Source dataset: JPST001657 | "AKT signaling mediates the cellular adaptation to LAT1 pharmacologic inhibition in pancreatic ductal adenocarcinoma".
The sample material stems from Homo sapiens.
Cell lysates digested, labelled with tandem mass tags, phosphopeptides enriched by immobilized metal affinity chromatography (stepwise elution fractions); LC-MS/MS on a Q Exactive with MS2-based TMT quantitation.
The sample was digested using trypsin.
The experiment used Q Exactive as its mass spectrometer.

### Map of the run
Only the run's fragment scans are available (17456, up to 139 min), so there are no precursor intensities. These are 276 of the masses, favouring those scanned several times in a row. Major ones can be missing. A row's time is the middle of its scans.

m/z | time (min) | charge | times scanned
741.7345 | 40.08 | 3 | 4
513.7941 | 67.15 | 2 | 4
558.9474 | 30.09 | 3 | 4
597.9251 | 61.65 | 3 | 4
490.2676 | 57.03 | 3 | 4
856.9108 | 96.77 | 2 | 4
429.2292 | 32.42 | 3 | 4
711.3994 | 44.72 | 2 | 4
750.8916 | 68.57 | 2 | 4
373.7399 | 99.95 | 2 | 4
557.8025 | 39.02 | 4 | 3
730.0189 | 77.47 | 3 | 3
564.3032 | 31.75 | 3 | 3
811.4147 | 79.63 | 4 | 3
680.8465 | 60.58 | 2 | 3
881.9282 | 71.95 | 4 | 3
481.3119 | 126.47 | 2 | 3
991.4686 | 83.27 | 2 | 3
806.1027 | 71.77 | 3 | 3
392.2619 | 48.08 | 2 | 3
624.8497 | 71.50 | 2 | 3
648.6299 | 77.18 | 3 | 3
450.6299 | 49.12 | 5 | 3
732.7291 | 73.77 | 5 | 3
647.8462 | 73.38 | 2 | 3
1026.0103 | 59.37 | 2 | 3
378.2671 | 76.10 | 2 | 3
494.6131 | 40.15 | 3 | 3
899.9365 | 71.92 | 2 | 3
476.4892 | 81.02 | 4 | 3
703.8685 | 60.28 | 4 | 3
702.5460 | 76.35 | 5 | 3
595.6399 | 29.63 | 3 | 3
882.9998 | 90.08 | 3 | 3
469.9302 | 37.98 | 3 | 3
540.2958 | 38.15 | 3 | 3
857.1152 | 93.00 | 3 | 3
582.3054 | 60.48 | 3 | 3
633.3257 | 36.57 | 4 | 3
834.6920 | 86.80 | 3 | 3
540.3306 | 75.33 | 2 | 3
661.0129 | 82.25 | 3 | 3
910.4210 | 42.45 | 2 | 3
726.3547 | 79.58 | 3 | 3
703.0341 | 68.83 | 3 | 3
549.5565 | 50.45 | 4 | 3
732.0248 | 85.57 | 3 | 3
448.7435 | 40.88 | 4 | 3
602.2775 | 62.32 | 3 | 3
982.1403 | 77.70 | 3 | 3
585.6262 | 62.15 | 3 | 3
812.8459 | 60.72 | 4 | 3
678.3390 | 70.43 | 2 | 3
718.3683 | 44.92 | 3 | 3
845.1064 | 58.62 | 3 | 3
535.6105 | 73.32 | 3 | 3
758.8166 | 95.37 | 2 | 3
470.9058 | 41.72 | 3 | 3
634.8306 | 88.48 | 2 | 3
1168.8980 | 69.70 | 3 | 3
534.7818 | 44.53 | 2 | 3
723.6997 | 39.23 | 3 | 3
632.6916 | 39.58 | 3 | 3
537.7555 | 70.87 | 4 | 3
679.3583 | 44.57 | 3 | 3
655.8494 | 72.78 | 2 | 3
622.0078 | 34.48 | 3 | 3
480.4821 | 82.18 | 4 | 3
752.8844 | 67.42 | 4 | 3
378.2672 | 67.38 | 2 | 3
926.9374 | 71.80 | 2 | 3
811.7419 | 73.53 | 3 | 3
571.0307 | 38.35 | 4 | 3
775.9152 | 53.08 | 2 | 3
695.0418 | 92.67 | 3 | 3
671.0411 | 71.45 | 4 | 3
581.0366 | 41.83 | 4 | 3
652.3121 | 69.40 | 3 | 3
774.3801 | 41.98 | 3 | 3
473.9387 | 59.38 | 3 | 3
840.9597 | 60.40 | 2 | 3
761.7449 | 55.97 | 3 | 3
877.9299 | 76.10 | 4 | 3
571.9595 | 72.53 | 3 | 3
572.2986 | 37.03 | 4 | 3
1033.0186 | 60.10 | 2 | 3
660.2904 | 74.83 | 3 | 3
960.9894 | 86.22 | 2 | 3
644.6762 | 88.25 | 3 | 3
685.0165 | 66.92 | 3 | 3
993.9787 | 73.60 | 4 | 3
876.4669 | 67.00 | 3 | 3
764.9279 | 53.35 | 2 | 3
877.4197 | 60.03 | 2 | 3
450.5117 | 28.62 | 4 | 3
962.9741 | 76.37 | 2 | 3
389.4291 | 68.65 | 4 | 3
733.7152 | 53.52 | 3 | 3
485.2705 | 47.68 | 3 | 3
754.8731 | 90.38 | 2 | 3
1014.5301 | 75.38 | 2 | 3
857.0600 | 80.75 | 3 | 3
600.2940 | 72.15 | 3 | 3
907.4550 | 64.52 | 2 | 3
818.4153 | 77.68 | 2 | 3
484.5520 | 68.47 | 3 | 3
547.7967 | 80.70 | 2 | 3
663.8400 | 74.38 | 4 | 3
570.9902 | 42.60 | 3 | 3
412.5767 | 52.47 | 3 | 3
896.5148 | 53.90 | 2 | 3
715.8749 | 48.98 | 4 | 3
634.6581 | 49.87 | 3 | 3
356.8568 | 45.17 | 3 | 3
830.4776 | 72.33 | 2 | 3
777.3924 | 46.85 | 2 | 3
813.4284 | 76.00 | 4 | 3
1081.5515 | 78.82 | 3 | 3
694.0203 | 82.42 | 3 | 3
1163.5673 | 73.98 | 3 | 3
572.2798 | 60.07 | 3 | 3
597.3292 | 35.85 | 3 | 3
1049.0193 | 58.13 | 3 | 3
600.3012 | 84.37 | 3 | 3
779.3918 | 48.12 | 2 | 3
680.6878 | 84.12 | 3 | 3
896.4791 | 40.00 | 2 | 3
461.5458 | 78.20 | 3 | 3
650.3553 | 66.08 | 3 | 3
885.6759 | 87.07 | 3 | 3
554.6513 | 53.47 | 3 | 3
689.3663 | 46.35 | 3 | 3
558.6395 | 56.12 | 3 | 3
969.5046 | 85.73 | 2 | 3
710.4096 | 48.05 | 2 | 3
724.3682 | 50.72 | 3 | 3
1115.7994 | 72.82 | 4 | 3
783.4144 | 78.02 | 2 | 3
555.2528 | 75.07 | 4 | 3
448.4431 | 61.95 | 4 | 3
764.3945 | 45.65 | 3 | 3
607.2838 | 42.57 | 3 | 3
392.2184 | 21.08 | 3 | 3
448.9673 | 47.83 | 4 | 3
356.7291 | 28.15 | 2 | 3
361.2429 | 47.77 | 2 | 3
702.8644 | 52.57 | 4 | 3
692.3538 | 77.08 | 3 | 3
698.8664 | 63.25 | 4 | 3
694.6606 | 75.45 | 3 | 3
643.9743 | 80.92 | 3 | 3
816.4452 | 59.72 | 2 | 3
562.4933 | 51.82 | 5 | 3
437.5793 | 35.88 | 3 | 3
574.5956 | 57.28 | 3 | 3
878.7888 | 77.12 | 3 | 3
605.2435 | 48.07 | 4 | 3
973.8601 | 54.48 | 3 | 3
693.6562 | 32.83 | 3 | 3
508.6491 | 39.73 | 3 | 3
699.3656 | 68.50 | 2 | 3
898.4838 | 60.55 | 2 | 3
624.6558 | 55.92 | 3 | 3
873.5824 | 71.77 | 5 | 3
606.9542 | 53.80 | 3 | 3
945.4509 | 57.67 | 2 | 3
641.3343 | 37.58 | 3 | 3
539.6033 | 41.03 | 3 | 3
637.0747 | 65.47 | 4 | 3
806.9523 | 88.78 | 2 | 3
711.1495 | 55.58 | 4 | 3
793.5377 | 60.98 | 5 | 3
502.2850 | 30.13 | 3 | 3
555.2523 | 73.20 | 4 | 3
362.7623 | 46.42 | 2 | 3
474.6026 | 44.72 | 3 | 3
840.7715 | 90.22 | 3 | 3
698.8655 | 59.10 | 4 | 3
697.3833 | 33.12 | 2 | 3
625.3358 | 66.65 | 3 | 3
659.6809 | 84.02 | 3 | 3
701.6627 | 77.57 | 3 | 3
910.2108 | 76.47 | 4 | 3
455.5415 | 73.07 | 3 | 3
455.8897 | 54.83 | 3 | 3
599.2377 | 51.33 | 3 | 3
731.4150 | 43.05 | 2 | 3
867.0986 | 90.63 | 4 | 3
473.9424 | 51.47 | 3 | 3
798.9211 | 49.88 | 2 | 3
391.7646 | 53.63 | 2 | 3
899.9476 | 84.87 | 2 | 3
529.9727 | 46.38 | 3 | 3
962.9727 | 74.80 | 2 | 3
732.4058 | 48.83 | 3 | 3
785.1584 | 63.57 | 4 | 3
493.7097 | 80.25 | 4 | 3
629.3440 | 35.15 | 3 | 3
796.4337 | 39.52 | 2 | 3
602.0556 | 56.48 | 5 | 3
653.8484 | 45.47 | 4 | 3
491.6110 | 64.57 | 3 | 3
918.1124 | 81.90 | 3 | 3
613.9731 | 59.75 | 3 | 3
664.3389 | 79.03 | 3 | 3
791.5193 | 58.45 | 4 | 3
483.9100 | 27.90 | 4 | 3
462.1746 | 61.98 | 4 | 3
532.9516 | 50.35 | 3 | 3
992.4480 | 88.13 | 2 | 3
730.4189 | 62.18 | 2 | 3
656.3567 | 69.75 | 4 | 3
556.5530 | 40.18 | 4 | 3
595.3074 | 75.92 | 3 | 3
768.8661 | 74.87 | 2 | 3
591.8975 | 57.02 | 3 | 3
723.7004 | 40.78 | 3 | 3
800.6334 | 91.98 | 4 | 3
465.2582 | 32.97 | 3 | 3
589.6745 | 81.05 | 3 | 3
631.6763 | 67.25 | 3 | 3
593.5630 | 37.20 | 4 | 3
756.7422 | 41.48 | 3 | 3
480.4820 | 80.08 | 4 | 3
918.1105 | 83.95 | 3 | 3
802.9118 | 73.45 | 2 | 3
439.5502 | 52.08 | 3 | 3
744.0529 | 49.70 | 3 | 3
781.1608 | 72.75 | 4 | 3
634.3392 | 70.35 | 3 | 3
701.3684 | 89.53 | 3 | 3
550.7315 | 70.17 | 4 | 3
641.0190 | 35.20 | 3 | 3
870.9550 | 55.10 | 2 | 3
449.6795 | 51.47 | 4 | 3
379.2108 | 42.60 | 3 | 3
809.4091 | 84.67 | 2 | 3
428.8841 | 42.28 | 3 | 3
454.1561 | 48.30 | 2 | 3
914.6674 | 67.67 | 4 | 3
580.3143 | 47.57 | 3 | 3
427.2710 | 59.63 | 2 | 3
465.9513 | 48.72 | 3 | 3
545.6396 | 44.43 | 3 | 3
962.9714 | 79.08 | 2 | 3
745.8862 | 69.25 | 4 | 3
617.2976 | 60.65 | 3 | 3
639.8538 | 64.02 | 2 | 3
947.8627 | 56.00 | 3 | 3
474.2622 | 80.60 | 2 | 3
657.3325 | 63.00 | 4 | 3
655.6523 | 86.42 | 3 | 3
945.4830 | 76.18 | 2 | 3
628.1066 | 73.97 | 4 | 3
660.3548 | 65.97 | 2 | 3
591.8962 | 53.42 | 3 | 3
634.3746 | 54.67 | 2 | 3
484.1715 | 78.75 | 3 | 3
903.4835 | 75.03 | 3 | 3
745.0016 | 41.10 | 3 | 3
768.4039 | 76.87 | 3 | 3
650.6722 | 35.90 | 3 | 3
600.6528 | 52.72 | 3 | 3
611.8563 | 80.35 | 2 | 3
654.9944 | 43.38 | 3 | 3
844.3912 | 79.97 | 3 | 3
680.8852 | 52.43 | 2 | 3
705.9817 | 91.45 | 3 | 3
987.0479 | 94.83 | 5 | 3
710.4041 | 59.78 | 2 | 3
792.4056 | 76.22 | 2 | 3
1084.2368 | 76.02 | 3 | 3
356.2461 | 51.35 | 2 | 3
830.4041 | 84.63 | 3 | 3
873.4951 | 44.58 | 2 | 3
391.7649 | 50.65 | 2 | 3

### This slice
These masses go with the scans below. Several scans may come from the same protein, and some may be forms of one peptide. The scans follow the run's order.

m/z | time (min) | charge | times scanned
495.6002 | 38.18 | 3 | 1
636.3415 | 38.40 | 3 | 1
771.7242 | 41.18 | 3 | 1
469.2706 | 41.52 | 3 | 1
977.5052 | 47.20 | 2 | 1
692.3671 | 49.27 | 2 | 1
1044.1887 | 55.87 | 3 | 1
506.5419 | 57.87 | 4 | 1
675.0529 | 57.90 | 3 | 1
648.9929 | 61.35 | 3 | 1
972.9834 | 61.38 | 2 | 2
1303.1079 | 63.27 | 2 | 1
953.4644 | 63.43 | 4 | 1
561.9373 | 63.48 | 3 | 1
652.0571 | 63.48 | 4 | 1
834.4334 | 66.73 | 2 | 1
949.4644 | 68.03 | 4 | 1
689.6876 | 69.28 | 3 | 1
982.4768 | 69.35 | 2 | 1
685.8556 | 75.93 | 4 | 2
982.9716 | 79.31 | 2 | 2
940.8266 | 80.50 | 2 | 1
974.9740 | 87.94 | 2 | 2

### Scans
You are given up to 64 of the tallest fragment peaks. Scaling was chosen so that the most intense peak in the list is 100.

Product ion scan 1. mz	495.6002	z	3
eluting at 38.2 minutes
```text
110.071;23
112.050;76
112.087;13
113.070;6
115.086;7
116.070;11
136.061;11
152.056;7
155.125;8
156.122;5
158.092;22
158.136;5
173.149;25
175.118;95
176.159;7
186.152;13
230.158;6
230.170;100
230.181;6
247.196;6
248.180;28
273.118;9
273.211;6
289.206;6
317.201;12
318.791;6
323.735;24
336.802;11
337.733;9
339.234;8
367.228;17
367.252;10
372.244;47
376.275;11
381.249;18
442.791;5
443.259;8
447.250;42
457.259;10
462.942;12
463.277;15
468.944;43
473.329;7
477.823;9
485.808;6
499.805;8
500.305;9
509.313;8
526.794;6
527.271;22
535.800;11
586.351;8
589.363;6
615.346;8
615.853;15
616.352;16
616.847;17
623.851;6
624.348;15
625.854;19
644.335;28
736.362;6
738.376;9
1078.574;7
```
Proposed sequence: [TMT6plex]-SK[TMT6plex]S[Phospho]PASVDR [confident, 98%]
From: Serine/arginine-rich splicing factor 5 (SRSF5, Q13243)
Explained peaks:
Imm-R-17 112.087
y1-17 158.092
y1 175.118
intact tag 230.170
y2-17 273.118
a1 289.206
b1 317.201
b2^2 337.733
b3-98^2 372.244
prec-98^3 462.942
prec-98^3 iso1 463.277
b6-98^2 499.805
b6-98^2 iso1 500.305
y6 644.335
b6-18 1078.574

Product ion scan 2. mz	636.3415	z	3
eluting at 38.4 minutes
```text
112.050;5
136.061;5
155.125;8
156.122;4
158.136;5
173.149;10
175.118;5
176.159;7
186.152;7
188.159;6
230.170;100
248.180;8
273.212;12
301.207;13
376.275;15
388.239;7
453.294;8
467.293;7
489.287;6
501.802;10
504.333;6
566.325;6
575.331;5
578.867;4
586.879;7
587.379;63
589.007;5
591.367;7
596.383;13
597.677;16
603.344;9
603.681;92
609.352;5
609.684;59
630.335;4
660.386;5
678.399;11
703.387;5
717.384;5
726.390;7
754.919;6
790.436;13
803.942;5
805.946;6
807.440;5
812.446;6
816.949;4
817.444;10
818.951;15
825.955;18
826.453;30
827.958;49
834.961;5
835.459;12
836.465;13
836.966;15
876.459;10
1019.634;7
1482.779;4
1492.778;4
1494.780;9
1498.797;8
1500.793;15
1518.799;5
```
Proposed sequence: [TMT6plex]-ASTSK[TMT6plex]S[Phospho]ESSQK[TMT6plex] [probable, 90%] / [TMT6plex]-ASTS[Phospho]K[TMT6plex]SESSQK[TMT6plex] [unlikely, 5%]
The site of the modification is ambiguous.
From: Small ribosomal subunit protein eS6 (RPS6, P62753)
Explained peaks (top candidate):
intact tag 230.170
a1 273.212
b1 301.207
y1 376.275
b2 388.239
b5^2 467.293
b3 489.287
b6-98^2 501.802
y2 504.333
b7-98^2 566.325
y3 591.367
prec-98^3 603.681
prec-18^3 630.335
y4-18 660.386
y4 678.399
b10-98^2 717.384
y10-98^2 754.919
y5 807.440
y6-98 876.459

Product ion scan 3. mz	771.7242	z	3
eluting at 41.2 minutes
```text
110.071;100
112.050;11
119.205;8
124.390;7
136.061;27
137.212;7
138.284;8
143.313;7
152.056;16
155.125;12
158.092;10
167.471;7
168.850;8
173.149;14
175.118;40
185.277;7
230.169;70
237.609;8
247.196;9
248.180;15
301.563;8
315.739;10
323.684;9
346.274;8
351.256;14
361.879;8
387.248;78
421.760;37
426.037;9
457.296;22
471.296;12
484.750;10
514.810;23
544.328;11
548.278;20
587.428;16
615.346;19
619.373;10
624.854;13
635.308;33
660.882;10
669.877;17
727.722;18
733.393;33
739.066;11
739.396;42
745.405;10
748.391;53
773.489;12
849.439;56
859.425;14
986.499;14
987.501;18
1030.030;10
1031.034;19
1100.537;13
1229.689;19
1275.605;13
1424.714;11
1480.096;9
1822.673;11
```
Proposed sequence: [TMT6plex]-K[TMT6plex]ADS[Phospho]VSSNHTLSSNATR [confident, 98%]
From: Neurotensin receptor type 1 (NTSR1, P30989)
Explained peaks:
Imm-H 110.071
y1-17 158.092
y1 175.118
intact tag 230.169
b3^2 387.248
b4-98^2 421.760
b5-98^2 471.296
y9-18^2 484.750
b6-98^2 514.810
y5 548.278
b1 587.428
b8-98^2 615.346
y6 635.308
prec-98^3 739.066
y7 748.391
b3 773.489
y8 849.439
y9 986.499
y10 1100.537
b8-98 1229.689

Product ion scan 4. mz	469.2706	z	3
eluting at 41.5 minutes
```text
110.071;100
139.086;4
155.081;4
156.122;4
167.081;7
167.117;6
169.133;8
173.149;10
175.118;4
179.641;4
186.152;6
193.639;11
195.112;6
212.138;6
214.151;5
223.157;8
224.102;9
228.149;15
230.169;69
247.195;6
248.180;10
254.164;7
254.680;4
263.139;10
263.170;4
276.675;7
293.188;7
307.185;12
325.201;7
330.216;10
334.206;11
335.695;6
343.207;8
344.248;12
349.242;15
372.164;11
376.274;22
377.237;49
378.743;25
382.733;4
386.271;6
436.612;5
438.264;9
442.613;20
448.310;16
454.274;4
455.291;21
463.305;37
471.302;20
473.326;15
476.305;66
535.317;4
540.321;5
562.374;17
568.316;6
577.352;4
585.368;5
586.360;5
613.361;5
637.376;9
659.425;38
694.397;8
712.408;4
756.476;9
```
Proposed sequence: [TMT6plex]-RS[Phospho]PPPVSK[TMT6plex] [confident, 99%]
From: Serine/arginine-rich splicing factor 2 (SRSF2, Q01130)
Explained peaks:
b1^2 193.639
b2-98^2 228.149
intact tag 230.169
b3-98^2 276.675
b4-98^2 325.201
y4^2 330.216
y1 376.274
y5^2 378.743
b1 386.271
prec-98^3 436.612
b2-98 455.291
y2 463.305
y3 562.374
y4 659.425
y5 756.476

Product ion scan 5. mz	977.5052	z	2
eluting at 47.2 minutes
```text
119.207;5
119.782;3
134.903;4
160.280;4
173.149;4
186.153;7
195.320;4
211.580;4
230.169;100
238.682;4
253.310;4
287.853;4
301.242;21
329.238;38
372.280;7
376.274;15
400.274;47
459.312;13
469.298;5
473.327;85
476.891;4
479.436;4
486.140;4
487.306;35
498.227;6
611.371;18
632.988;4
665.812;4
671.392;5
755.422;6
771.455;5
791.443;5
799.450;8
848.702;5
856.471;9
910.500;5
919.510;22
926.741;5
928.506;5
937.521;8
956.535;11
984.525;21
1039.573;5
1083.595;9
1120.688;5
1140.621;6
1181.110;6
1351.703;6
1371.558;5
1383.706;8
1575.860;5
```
Proposed sequence: [TMT6plex]-VASPSQGQVGSSS[Phospho]PK[TMT6plex] [likely, 80%] / [TMT6plex]-VASPSQGQVGSS[Phospho]SPK[TMT6plex] [unlikely, 10%] / [TMT6plex]-VASPSQGQVGS[Phospho]SSPK[TMT6plex] [unlikely, 10%]
The site of the modification is ambiguous.
From: Plakophilin-4 (PKP4, Q99569)
Explained peaks (top candidate):
intact tag 230.169
a1 301.242
b1 329.238
a2 372.280
y1 376.274
b2 400.274
a3 459.312
b3-18 469.298
y2 473.327
b3 487.306
internal PSQGQ 498.227
b5 671.392
a6 771.455
b6 799.450
b7 856.471
prec-98^2 928.506
a8 956.535
b8 984.525
b9 1083.595
b10 1140.621
b13-98 1383.706

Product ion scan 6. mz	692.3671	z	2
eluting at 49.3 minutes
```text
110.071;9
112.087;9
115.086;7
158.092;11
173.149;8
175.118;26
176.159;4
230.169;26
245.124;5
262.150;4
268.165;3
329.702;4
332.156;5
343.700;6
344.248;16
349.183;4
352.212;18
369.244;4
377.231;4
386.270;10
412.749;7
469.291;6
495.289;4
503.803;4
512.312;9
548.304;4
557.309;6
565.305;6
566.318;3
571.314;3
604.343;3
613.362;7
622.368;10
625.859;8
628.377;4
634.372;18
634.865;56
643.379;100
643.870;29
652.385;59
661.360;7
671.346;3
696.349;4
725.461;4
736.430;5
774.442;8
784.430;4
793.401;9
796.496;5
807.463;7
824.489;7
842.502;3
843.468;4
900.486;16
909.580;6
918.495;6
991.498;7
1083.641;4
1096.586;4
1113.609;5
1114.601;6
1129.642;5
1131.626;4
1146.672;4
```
Proposed sequence: [TMT6plex]-RGS[Phospho]IGAALSSR [confident, 99%]
From: Zinc finger protein 839 (ZNF839, A8K0R7)
Explained peaks:
Imm-R-17 112.087
y1-17 158.092
y1 175.118
intact tag 230.169
y2-17 245.124
y2 262.150
y3-17 332.156
y3 349.183
b6-98^2 377.231
b1 386.270
b7-98^2 412.749
b8-98^2 469.291
b3-98 512.312
y6 604.343
prec-98^2 643.379
y7 661.360
y8 774.442
b7-98 824.489
y9-98 843.468
y10-98 900.486

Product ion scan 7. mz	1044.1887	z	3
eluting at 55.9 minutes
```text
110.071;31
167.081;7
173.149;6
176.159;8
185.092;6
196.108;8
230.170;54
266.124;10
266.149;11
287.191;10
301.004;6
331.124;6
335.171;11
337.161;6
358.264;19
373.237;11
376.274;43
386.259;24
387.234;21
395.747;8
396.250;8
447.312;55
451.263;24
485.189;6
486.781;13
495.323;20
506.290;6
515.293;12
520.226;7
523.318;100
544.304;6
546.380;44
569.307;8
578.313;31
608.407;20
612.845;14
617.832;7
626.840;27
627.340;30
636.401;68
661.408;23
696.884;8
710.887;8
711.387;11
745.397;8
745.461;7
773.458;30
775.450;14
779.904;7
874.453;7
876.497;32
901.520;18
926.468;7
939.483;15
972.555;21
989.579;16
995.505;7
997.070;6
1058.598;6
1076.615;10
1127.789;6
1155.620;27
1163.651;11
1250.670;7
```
Proposed sequence: [TMT6plex]-GVHIHQAGGS[Phospho]PPASSTSSSSLTNDVAK[TMT6plex] [confident, 99%]
From: Regulatory-associated protein of mTOR (RPTOR, Q8N122)
Explained peaks:
Imm-H 110.071
intact tag 230.170
internal HQ 266.124
internal PPA 266.149
b1 287.191
internal TND 331.124
internal HQA 337.161
a2 358.264
y1 376.274
b2 386.259
b5^2 387.234
y2 447.312
b6^2 451.263
b7^2 486.781
a3 495.323
b8-18^2 506.290
b8^2 515.293
b3 523.318
y3 546.380
b10-98^2 578.313
a4 608.407
b11-98^2 626.840
b11-98^2 iso1 627.340
b4 636.401
y4 661.408
b13-98^2 710.887
b13-98^2 iso1 711.387
a5 745.461
b5 773.458
y5 775.450
y6 876.497
b6 901.520
y17^2 939.483
b7 972.555
y7 989.579
y8-18 1058.598
y8 1076.615
b10-98 1155.620
y9 1163.651
y10 1250.670

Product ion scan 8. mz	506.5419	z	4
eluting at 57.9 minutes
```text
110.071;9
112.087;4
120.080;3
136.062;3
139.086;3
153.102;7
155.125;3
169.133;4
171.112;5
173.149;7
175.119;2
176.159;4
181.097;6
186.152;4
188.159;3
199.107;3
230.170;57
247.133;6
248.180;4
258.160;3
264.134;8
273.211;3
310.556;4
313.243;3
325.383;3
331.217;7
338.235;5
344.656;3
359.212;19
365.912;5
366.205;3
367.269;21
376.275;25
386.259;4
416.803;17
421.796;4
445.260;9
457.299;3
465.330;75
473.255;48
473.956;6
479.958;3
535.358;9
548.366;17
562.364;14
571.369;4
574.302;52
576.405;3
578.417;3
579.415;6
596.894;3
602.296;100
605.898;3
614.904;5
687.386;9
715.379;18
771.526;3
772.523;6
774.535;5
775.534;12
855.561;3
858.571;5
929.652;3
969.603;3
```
Proposed sequence: [TMT6plex]-ENELPTT[Phospho]PVK[TMT6plex]K[TMT6plex] [likely, 70%] / [TMT6plex]-ENELPT[Phospho]TPVK[TMT6plex]K[TMT6plex] [unlikely, 30%]
The site of the modification is ambiguous.
From: Deformed epidermal autoregulatory factor 1 homolog (DEAF1, O75398)
Explained peaks (top candidate):
internal PT-28 171.112
internal PT-18 181.097
internal PT 199.107
intact tag 230.170
y4^3 310.556
a1 331.217
b1 359.212
y2^2 367.269
y1 376.275
y3^2 416.803
a2 445.260
y4^2 465.330
b2 473.255
a3 574.302
b3 602.296
y7-98^2 605.898
a4 687.386
b4 715.379
y4 929.652

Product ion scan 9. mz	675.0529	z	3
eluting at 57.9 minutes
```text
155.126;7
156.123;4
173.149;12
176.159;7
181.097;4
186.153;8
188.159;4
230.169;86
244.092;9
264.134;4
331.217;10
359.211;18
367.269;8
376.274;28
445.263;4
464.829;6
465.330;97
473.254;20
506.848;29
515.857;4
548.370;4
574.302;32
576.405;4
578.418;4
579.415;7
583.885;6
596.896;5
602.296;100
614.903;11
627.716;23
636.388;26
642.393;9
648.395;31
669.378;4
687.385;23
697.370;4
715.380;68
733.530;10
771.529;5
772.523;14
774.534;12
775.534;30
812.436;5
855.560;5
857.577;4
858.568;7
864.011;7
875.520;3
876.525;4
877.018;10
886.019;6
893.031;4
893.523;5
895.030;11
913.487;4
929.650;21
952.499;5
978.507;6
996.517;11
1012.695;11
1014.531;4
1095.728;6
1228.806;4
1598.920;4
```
Proposed sequence: [TMT6plex]-ENELPTT[Phospho]PVK[TMT6plex]K[TMT6plex] [confident, 99%]
From: Deformed epidermal autoregulatory factor 1 homolog (DEAF1, O75398)
Explained peaks:
intact tag 230.169
internal NE 244.092
a1 331.217
b1 359.211
y2^2 367.269
y1 376.274
a2 445.263
y4^2 465.330
b2 473.254
y5-98^2 506.848
a3 574.302
b3 602.296
prec-98^3 642.393
prec-17^3 669.378
a4 687.385
b4-18 697.370
b4 715.380
y2 733.530
b5 812.436
b6 913.487
y4 929.650
b7-98 996.517
y5-98 1012.695

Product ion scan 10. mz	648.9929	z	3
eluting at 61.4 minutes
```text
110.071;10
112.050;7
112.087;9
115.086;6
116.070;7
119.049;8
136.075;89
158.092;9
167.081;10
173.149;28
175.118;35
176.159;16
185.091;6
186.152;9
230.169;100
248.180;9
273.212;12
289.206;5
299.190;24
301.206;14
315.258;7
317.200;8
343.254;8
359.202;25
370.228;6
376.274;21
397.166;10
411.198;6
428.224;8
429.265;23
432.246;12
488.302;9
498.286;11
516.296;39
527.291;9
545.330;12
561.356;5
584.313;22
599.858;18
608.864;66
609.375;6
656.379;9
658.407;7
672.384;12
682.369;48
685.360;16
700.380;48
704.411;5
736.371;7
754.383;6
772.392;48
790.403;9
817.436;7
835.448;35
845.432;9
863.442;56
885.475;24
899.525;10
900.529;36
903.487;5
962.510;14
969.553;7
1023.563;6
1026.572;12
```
Proposed sequence: [TMT6plex]-AQSPSYVISTGVS[Phospho]PSR [confident, 98%]
From: Plakophilin-4 (PKP4, Q99569)
Explained peaks:
Imm-R-17 112.087
Imm-Y 136.075
y1-17 158.092
internal SP-18 167.081
y1 175.118
internal SP 185.091
intact tag 230.169
a1 273.212
b1 301.206
y3 359.202
y4-98 428.224
b2 429.265
a3 488.302
b3-18 498.286
b3 516.296
y5-98 527.291
y6-98 584.313
a5 672.384
b5-18 682.369
y7-98 685.360
b5 700.380
y8-98 772.392
a6 835.448
b6-18 845.432
b6 863.442
y9-98 885.475
b7 962.510

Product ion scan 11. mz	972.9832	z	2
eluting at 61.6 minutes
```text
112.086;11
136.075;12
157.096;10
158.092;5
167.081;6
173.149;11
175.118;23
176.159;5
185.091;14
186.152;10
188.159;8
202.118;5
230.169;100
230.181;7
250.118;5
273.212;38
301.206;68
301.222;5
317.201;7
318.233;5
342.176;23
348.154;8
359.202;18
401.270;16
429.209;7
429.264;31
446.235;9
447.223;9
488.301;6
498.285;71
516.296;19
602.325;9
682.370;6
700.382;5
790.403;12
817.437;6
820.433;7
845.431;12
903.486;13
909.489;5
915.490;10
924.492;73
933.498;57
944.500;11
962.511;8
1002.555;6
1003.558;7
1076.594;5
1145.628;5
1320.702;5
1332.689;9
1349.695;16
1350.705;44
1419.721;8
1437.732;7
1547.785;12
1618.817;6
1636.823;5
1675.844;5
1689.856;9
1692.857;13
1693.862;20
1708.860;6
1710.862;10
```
Same neutral mass as scan 10, in a different charge state and at about the same time. A modification may sit on another residue here, which would move the fragments between the two sites. Recurring here: that scan's b1, b2, y1 and y3.
Proposed sequence: [TMT6plex]-AQS[Phospho]PSYVISTGVSPSR [probable, 90%] / [TMT6plex]-AQSPS[Phospho]YVISTGVSPSR [unlikely, 5%]
The site of the modification is ambiguous.
From: Plakophilin-4 (PKP4, Q99569)
Explained peaks (top candidate):
Imm-R-17 112.086
Imm-Y 136.075
internal GV 157.096
y1-17 158.092
internal PS-18 167.081
y1 175.118
internal PS 185.091
intact tag 230.169
a1 273.212
b1 301.206
y3-17 342.176
internal PSY 348.154
y3 359.202
a2 401.270
y4-17 429.209
b2 429.264
y4 446.235
internal PSYV 447.223
b3-98 498.285
y6 602.325
b5-98 682.370
y8 790.403
b6-98 845.431
y9 903.486
b7-98 944.500
y10 1002.555
y10 iso1 1003.558
y13 1349.695

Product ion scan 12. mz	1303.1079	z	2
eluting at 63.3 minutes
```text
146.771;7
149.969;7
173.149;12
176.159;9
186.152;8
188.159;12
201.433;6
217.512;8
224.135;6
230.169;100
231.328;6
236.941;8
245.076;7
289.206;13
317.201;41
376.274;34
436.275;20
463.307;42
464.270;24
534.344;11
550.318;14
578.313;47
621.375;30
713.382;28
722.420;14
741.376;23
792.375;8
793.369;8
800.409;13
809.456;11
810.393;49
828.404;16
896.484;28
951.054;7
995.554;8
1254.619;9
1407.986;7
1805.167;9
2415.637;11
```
Proposed sequence: [TMT6plex]-SFNYSPNS[Phospho]STSEVSSTSASK[TMT6plex] [unlikely, 25%] / [TMT6plex]-SFNYSPNSSTS[Phospho]EVSSTSASK[TMT6plex] [unlikely, 25%] / [TMT6plex]-SFNYSPNSS[Phospho]TSEVSSTSASK[TMT6plex] [unlikely, 20%] / [TMT6plex]-SFNYSPNSST[Phospho]SEVSSTSASK[TMT6plex] [unlikely, 15%]
The site of the modification is ambiguous.
From: Regulation of nuclear pre-mRNA domain-containing protein 2 (RPRD2, Q5VT52)
Explained peaks (top candidate):
intact tag 230.169
a1 289.206
b1 317.201
y1 376.274
a2 436.275
y2 463.307
b2 464.270
y3 534.344
a3 550.318
b3 578.313
y4 621.375
a4 713.382
y5 722.420
b4 741.376
a5 800.409
y6 809.456
b5-18 810.393
b5 828.404
y7 896.484
y8 995.554

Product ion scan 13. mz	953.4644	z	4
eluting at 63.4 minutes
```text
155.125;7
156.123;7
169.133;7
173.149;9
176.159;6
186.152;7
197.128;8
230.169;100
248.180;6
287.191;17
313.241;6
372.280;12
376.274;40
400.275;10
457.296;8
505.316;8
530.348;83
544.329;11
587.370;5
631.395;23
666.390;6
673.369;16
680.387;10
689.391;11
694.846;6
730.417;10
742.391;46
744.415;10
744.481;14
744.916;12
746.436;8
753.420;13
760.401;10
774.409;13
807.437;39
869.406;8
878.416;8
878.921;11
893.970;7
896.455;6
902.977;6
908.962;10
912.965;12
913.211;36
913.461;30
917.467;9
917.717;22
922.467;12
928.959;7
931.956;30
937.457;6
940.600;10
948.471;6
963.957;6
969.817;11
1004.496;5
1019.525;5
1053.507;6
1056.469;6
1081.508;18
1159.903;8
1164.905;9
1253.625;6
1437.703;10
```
Proposed sequence: [TMT6plex]-GLGSESPYK[TMT6plex]QPS[Phospho]DGM[Oxidation]ERPSSLMDSSQEK[TMT6plex] [likely, 65%] / [TMT6plex]-GLGSES[Phospho]PYK[TMT6plex]QPSDGM[Oxidation]ERPSSLMDSSQEK[TMT6plex] [unlikely, 30%]
The site of the modification is ambiguous.
From: Regulation of nuclear pre-mRNA domain-containing protein 2 (RPRD2, Q5VT52)
Explained peaks (top candidate):
intact tag 230.169
b1 287.191
a2 372.280
y1 376.274
b2 400.275
b3 457.296
y2 505.316
b4 544.329
b5 673.369
b9-18^2 680.387
b9^2 689.391
b6-18 742.391
b10-18^2 744.415
b10-18^2 iso1 744.916
internal PYK[TMT6plex]Q 746.436
b10^2 753.420
b6 760.401
y5 807.437
b13-98^2 893.970
y6 922.467
prec-98^4 928.959
y15-64^2 931.956
prec-64^4 937.457
y15^2 963.957
y7 1053.507
y9 1253.625
y11 1437.703

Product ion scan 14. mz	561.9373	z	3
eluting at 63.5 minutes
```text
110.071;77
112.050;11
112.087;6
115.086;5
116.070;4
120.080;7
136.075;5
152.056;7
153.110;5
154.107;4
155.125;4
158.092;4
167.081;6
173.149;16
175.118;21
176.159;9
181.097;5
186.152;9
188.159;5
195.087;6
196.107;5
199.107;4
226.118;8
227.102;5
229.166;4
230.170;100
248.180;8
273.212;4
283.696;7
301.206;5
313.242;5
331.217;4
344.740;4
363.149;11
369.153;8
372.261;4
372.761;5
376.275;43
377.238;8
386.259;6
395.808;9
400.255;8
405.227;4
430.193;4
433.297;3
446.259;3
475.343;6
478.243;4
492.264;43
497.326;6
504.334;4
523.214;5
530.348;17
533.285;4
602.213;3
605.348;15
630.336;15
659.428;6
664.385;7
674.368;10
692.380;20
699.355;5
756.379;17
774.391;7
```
Proposed sequence: [TMT6plex]-FDLSHGS[Phospho]PQMVR with an M+1 precursor [confident, 98%]
From: Kinase suppressor of Ras 1 (KSR1, Q8IVT5)
Explained peaks:
Imm-H 110.071
Imm-R-17 112.087
Imm-F 120.080
y1-17 158.092
y1 175.118
intact tag 230.170
b1 377.238
y3 405.227
b7-98^2 478.243
b2 492.264
y4 533.285
b3 605.348
y5 630.336
a4 664.385
b4-18 674.368
b4 692.380
y6-98 699.355
y7-98 756.379

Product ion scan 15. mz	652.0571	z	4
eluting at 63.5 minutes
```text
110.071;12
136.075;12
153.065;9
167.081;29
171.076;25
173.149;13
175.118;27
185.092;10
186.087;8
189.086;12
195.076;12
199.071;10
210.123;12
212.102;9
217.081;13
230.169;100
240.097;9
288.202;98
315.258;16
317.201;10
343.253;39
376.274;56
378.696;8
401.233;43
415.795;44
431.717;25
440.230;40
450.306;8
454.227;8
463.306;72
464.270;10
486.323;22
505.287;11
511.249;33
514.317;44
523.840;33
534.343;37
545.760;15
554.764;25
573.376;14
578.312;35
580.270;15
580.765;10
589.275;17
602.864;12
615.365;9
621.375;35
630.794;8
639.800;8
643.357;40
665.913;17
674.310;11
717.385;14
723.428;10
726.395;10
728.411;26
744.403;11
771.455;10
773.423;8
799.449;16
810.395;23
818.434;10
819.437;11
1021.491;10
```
Proposed sequence: [TMT6plex]-SFNYS[Phospho]PNSSTSEVSSTSASK[TMT6plex] [probable, 90%]
From: Regulation of nuclear pre-mRNA domain-containing protein 2 (RPRD2, Q5VT52)
Explained peaks:
Imm-Y 136.075
intact tag 230.169
b1 317.201
y1 376.274
y7-17^2 440.230
y2 463.306
b2 464.270
y3 534.343
b3 578.312
y4 621.375
b5-98 810.395
b7-98 1021.491

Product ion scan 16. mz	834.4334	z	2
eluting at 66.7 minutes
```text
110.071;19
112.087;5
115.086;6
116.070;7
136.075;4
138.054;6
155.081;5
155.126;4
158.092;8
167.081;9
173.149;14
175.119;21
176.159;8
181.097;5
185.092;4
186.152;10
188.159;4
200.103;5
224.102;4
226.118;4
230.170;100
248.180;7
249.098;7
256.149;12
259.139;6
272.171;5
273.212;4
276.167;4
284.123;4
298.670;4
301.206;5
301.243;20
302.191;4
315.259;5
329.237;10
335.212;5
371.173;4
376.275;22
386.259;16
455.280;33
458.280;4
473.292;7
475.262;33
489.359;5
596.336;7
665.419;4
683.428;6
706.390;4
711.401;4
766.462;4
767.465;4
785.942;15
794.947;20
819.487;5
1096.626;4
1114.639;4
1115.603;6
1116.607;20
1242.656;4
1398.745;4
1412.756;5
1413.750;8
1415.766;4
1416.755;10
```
Proposed sequence: [TMT6plex]-VGS[Phospho]PLTLTDAQTR [probable, 85%] / [TMT6plex]-VGSPLT[Phospho]LTDAQTR [unlikely, 10%]
The site of the modification is ambiguous.
From: Plakophilin-4 (PKP4, Q99569)
Explained peaks (top candidate):
Imm-R-17 112.087
y1-17 158.092
y1 175.119
intact tag 230.170
y2-17 259.139
y2 276.167
a1 301.243
b1 329.237
b2 386.259
b3-98 455.280
y4 475.262
b5-98 665.419
b6-98 766.462
y10 1115.603

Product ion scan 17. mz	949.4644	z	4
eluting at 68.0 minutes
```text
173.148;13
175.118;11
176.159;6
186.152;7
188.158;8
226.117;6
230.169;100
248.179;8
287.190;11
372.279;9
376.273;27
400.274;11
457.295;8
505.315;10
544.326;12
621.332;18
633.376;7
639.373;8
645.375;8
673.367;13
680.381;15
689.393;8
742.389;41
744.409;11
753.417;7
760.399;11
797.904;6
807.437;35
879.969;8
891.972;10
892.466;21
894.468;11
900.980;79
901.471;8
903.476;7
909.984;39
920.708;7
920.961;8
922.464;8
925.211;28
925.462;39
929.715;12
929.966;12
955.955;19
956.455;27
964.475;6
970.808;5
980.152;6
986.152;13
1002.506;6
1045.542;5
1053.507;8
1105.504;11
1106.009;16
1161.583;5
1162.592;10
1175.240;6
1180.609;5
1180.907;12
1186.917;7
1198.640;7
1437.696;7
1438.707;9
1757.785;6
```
Proposed sequence: [TMT6plex]-GLGSES[Phospho]PYK[TMT6plex]QPSDGMERPSSLMDSSQEK[TMT6plex] [probable, 90%] / [TMT6plex]-GLGSESPYK[TMT6plex]QPS[Phospho]DGMERPSSLMDSSQEK[TMT6plex] [unlikely, 10%]
The site of the modification is ambiguous.
From: Regulation of nuclear pre-mRNA domain-containing protein 2 (RPRD2, Q5VT52)
Explained peaks (top candidate):
intact tag 230.169
b1 287.190
a2 372.279
y1 376.273
b2 400.274
b3 457.295
y2 505.315
b4 544.326
y3 633.376
a5 645.375
b5 673.367
b9-98^2 680.381
b6-98 742.389
b10-98^2 744.409
y5 807.437
y6 922.464
y15^2 955.955
y15^2 iso1 956.455
b8-98 1002.506
y7 1053.507
y18^2 1105.504
y18^2 iso1 1106.009
y11 1437.696
y11 iso1 1438.707

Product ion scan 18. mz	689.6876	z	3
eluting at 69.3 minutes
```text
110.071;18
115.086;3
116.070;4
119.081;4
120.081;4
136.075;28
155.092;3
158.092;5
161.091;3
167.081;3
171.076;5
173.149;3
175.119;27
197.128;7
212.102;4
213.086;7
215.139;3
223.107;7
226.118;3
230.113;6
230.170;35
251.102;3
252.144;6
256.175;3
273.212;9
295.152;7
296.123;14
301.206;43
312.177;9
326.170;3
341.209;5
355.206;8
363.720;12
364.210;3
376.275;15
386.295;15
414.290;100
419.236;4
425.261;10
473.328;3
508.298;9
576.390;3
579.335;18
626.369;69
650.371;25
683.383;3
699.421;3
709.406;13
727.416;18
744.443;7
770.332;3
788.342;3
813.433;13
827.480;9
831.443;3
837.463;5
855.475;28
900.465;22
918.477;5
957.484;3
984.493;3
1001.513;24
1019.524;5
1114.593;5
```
Proposed sequence: [TMT6plex]-ALPDTQITSYAAT[Phospho]LHR [confident, 99%]
From: Hyccin 2 (HYCC2, Q8IXS8)
Explained peaks:
Imm-H 110.071
Imm-Y 136.075
y1-17 158.092
y1 175.119
internal IT-18 197.128
internal TQ-18 212.102
internal PD 213.086
internal IT 215.139
internal SY-28 223.107
internal TQ 230.113
intact tag 230.170
internal SY 251.102
a1 273.212
y2-17 295.152
b1 301.206
y2 312.177
internal LPD 326.170
a2 386.295
b2 414.290
y3 425.261
y4-98 508.298
y5-98 579.335
b4 626.369
y6-98 650.371
a5 699.421
b5-18 709.406
b5 727.416
y7-98 813.433
a6 827.480
b6-18 837.463
b6 855.475
y8-98 900.465
y9-98 1001.513
y10-98 1114.593

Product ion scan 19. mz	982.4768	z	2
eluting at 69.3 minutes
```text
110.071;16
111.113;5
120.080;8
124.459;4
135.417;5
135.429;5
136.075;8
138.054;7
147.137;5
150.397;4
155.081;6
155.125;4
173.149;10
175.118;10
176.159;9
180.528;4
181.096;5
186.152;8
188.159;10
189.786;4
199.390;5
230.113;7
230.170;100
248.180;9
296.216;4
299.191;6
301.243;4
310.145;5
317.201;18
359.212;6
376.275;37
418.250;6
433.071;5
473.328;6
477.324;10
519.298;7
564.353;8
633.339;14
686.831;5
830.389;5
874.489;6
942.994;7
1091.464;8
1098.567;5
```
Proposed sequence: [TMT6plex]-STTNY[Phospho]VDFYSTK[TMT6plex] [confident, 98%]
From: Plakophilin-4 (PKP4, Q99569)
Explained peaks:
Imm-F 120.080
Imm-Y 136.075
intact tag 230.170
b1 317.201
y1 376.275
b2 418.250
y2 477.324
b3 519.298
y3 564.353
b4 633.339
y5 874.489

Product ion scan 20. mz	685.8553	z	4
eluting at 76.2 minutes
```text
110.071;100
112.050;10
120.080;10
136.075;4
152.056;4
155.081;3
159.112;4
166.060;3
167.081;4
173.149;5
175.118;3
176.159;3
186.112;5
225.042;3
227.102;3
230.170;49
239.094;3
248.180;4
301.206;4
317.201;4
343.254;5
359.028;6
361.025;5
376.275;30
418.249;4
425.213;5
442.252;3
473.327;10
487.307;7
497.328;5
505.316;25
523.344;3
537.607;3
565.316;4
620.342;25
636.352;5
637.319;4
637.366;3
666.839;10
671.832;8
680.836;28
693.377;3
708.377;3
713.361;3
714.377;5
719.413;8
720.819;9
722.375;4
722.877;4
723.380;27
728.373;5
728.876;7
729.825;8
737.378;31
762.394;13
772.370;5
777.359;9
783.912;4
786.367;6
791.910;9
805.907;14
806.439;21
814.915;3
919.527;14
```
Proposed sequence: [TMT6plex]-STFAGS[Phospho]PERESIHILSVDEK[TMT6plex] [confident, 98%]
From: CWF19-like protein 2 (CWF19L2, Q2TBE0)
Explained peaks:
Imm-H 110.071
Imm-F 120.080
internal PE 227.102
intact tag 230.170
b1 317.201
y1 376.275
b2 418.249
y2-18 487.307
y2 505.316
b3 565.316
y3 620.342
b4 636.352
b10-98^2 637.319
b11-98^2 680.836
b5 693.377
y4 719.413
b11-18^2 720.819
b11^2 729.825
b12-98^2 737.378
b6-98 762.394
b12-18^2 777.359
b12^2 786.367
b13-98^2 805.907
y5 806.439
y6 919.527

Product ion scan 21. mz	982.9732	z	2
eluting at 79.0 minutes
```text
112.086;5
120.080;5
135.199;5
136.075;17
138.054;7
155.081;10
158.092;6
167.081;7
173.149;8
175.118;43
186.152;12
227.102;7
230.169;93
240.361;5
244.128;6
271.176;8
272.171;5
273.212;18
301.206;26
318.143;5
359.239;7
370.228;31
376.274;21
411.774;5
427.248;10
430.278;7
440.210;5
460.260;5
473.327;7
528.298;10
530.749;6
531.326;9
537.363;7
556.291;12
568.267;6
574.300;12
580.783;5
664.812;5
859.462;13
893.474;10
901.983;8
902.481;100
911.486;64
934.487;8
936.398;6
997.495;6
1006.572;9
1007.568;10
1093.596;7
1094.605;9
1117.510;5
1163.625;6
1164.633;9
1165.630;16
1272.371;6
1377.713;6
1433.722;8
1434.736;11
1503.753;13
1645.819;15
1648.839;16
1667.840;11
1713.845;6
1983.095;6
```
Proposed sequence: [TMT6plex]-AS[Phospho]GEM[Oxidation]ASAQYITAALR [confident, 99%]
From: Ubiquitin carboxyl-terminal hydrolase 14 (USP14, P54578)
Explained peaks:
Imm-R-17 112.086
Imm-Y 136.075
y1-17 158.092
y1 175.118
intact tag 230.169
internal TAA 244.128
y2-17 271.176
a1 273.212
b1 301.206
y3 359.239
b2-98 370.228
b3-98 427.248
y4 430.278
a2 440.210
y5 531.326
b4-98 556.291
y9 1006.572
y9 iso1 1007.568
y10 1093.596
y10 iso1 1094.605
y11 1164.633

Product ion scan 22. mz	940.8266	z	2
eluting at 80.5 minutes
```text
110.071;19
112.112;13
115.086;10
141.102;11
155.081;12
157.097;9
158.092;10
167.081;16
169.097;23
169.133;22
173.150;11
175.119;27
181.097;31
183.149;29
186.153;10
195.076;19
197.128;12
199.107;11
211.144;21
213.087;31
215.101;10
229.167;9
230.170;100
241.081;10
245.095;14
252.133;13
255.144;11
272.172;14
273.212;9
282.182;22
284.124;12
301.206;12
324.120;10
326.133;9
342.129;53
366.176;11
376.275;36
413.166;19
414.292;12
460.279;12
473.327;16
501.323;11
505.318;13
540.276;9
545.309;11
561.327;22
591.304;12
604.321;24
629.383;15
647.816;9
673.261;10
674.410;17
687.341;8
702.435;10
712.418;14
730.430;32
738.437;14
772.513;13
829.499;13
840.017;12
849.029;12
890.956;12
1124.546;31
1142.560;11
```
Proposed sequence: no confident match

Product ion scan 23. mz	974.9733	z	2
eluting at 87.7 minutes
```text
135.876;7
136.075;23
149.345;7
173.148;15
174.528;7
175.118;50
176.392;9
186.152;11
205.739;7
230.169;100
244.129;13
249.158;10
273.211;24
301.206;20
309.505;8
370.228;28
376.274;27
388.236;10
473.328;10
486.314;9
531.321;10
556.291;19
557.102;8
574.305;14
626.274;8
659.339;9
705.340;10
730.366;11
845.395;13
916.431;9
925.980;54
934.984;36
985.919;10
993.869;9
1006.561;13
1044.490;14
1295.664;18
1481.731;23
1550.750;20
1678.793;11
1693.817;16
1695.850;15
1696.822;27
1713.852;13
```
Relative to scan 21, this peptide measures about 16.00 Da lighter. Shared peaks include that scan's b1, y1, y5 and y9.
Proposed sequence: [TMT6plex]-ASGEMAS[Phospho]AQYITAALR [probable, 85%] / [TMT6plex]-AS[Phospho]GEMASAQYITAALR [unlikely, 10%]
The site of the modification is ambiguous.
From: Ubiquitin carboxyl-terminal hydrolase 14 (USP14, P54578)
Explained peaks (top candidate):
Imm-Y 136.075
y1 175.118
intact tag 230.169
internal TAA 244.129
a1 273.211
b1 301.206
b2-18 370.228
b2 388.236
y5 531.321
b4-18 556.291
b4 574.305
b5 705.340
b7-98 845.395
b8-98 916.431
prec-98^2 925.980
y9 1006.561
b9-98 1044.490
y15-98 1550.750

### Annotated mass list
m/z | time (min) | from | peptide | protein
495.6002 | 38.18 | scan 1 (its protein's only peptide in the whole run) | [TMT6plex]-SK[TMT6plex]S[Phospho]PASVDR | SRSF5 (rests on one peptide)
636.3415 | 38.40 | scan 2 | [TMT6plex]-ASTSK[TMT6plex]S[Phospho]ESSQK[TMT6plex] (site uncertain) | RPS6
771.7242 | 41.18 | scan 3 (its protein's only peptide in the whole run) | [TMT6plex]-K[TMT6plex]ADS[Phospho]VSSNHTLSSNATR | NTSR1 (rests on one peptide)
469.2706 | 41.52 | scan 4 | [TMT6plex]-RS[Phospho]PPPVSK[TMT6plex] | SRSF2
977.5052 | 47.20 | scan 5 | [TMT6plex]-VASPSQGQVGSSS[Phospho]PK[TMT6plex] (site uncertain) | PKP4
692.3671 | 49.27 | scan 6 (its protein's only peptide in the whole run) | [TMT6plex]-RGS[Phospho]IGAALSSR | ZNF839 (rests on one peptide)
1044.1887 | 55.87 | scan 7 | [TMT6plex]-GVHIHQAGGS[Phospho]PPASSTSSSSLTNDVAK[TMT6plex] | RPTOR
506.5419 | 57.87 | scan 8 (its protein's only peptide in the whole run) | [TMT6plex]-ENELPTT[Phospho]PVK[TMT6plex]K[TMT6plex] (site uncertain) | DEAF1 (rests on one peptide)
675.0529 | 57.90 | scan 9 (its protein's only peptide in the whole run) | [TMT6plex]-ENELPTT[Phospho]PVK[TMT6plex]K[TMT6plex] | DEAF1 (rests on one peptide)
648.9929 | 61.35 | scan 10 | [TMT6plex]-AQSPSYVISTGVS[Phospho]PSR | PKP4
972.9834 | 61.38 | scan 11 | [TMT6plex]-AQS[Phospho]PSYVISTGVSPSR (site uncertain) | PKP4
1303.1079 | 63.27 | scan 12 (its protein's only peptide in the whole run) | [TMT6plex]-SFNYSPNS[Phospho]STSEVSSTSASK[TMT6plex] (site uncertain) | RPRD2 (rests on one peptide)
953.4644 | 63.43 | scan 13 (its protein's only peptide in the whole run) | [TMT6plex]-GLGSESPYK[TMT6plex]QPS[Phospho]DGM[Oxidation]ERPSSLMDSSQEK[TMT6plex] (site uncertain) | RPRD2 (rests on one peptide)
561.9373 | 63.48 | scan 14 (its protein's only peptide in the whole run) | [TMT6plex]-FDLSHGS[Phospho]PQMVR with an M+1 precursor | KSR1 (rests on one peptide)
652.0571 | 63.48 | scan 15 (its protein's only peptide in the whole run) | [TMT6plex]-SFNYS[Phospho]PNSSTSEVSSTSASK[TMT6plex] | RPRD2 (rests on one peptide)
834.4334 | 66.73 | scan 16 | [TMT6plex]-VGS[Phospho]PLTLTDAQTR (site uncertain) | PKP4
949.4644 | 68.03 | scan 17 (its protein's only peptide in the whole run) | [TMT6plex]-GLGSES[Phospho]PYK[TMT6plex]QPSDGMERPSSLMDSSQEK[TMT6plex] (site uncertain) | RPRD2 (rests on one peptide)
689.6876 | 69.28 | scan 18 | [TMT6plex]-ALPDTQITSYAAT[Phospho]LHR | HYCC2
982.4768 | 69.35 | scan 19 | [TMT6plex]-STTNY[Phospho]VDFYSTK[TMT6plex] | PKP4
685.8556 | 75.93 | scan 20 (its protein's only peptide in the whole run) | [TMT6plex]-STFAGS[Phospho]PERESIHILSVDEK[TMT6plex] | CWF19L2 (rests on one peptide)
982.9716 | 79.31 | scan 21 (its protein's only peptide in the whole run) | [TMT6plex]-AS[Phospho]GEM[Oxidation]ASAQYITAALR | USP14 (rests on one peptide)
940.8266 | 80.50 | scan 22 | unlabelled | -
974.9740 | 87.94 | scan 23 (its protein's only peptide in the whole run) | [TMT6plex]-ASGEMAS[Phospho]AQYITAALR (site uncertain) | USP14 (rests on one peptide)

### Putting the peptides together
- Scans 5, 10, 11, 16 and 19: 4 peptides of Plakophilin-4 (PKP4, Q99569). These scans cover residues 219-234, 312-339 and 1164-1175 of its 1192 residues.
- Scans 12, 13, 15 and 17: 2 peptides of Regulation of nuclear pre-mRNA domain-containing protein 2 (RPRD2, Q5VT52). These scans cover residues 589-608 and 793-820 of its 1461 residues.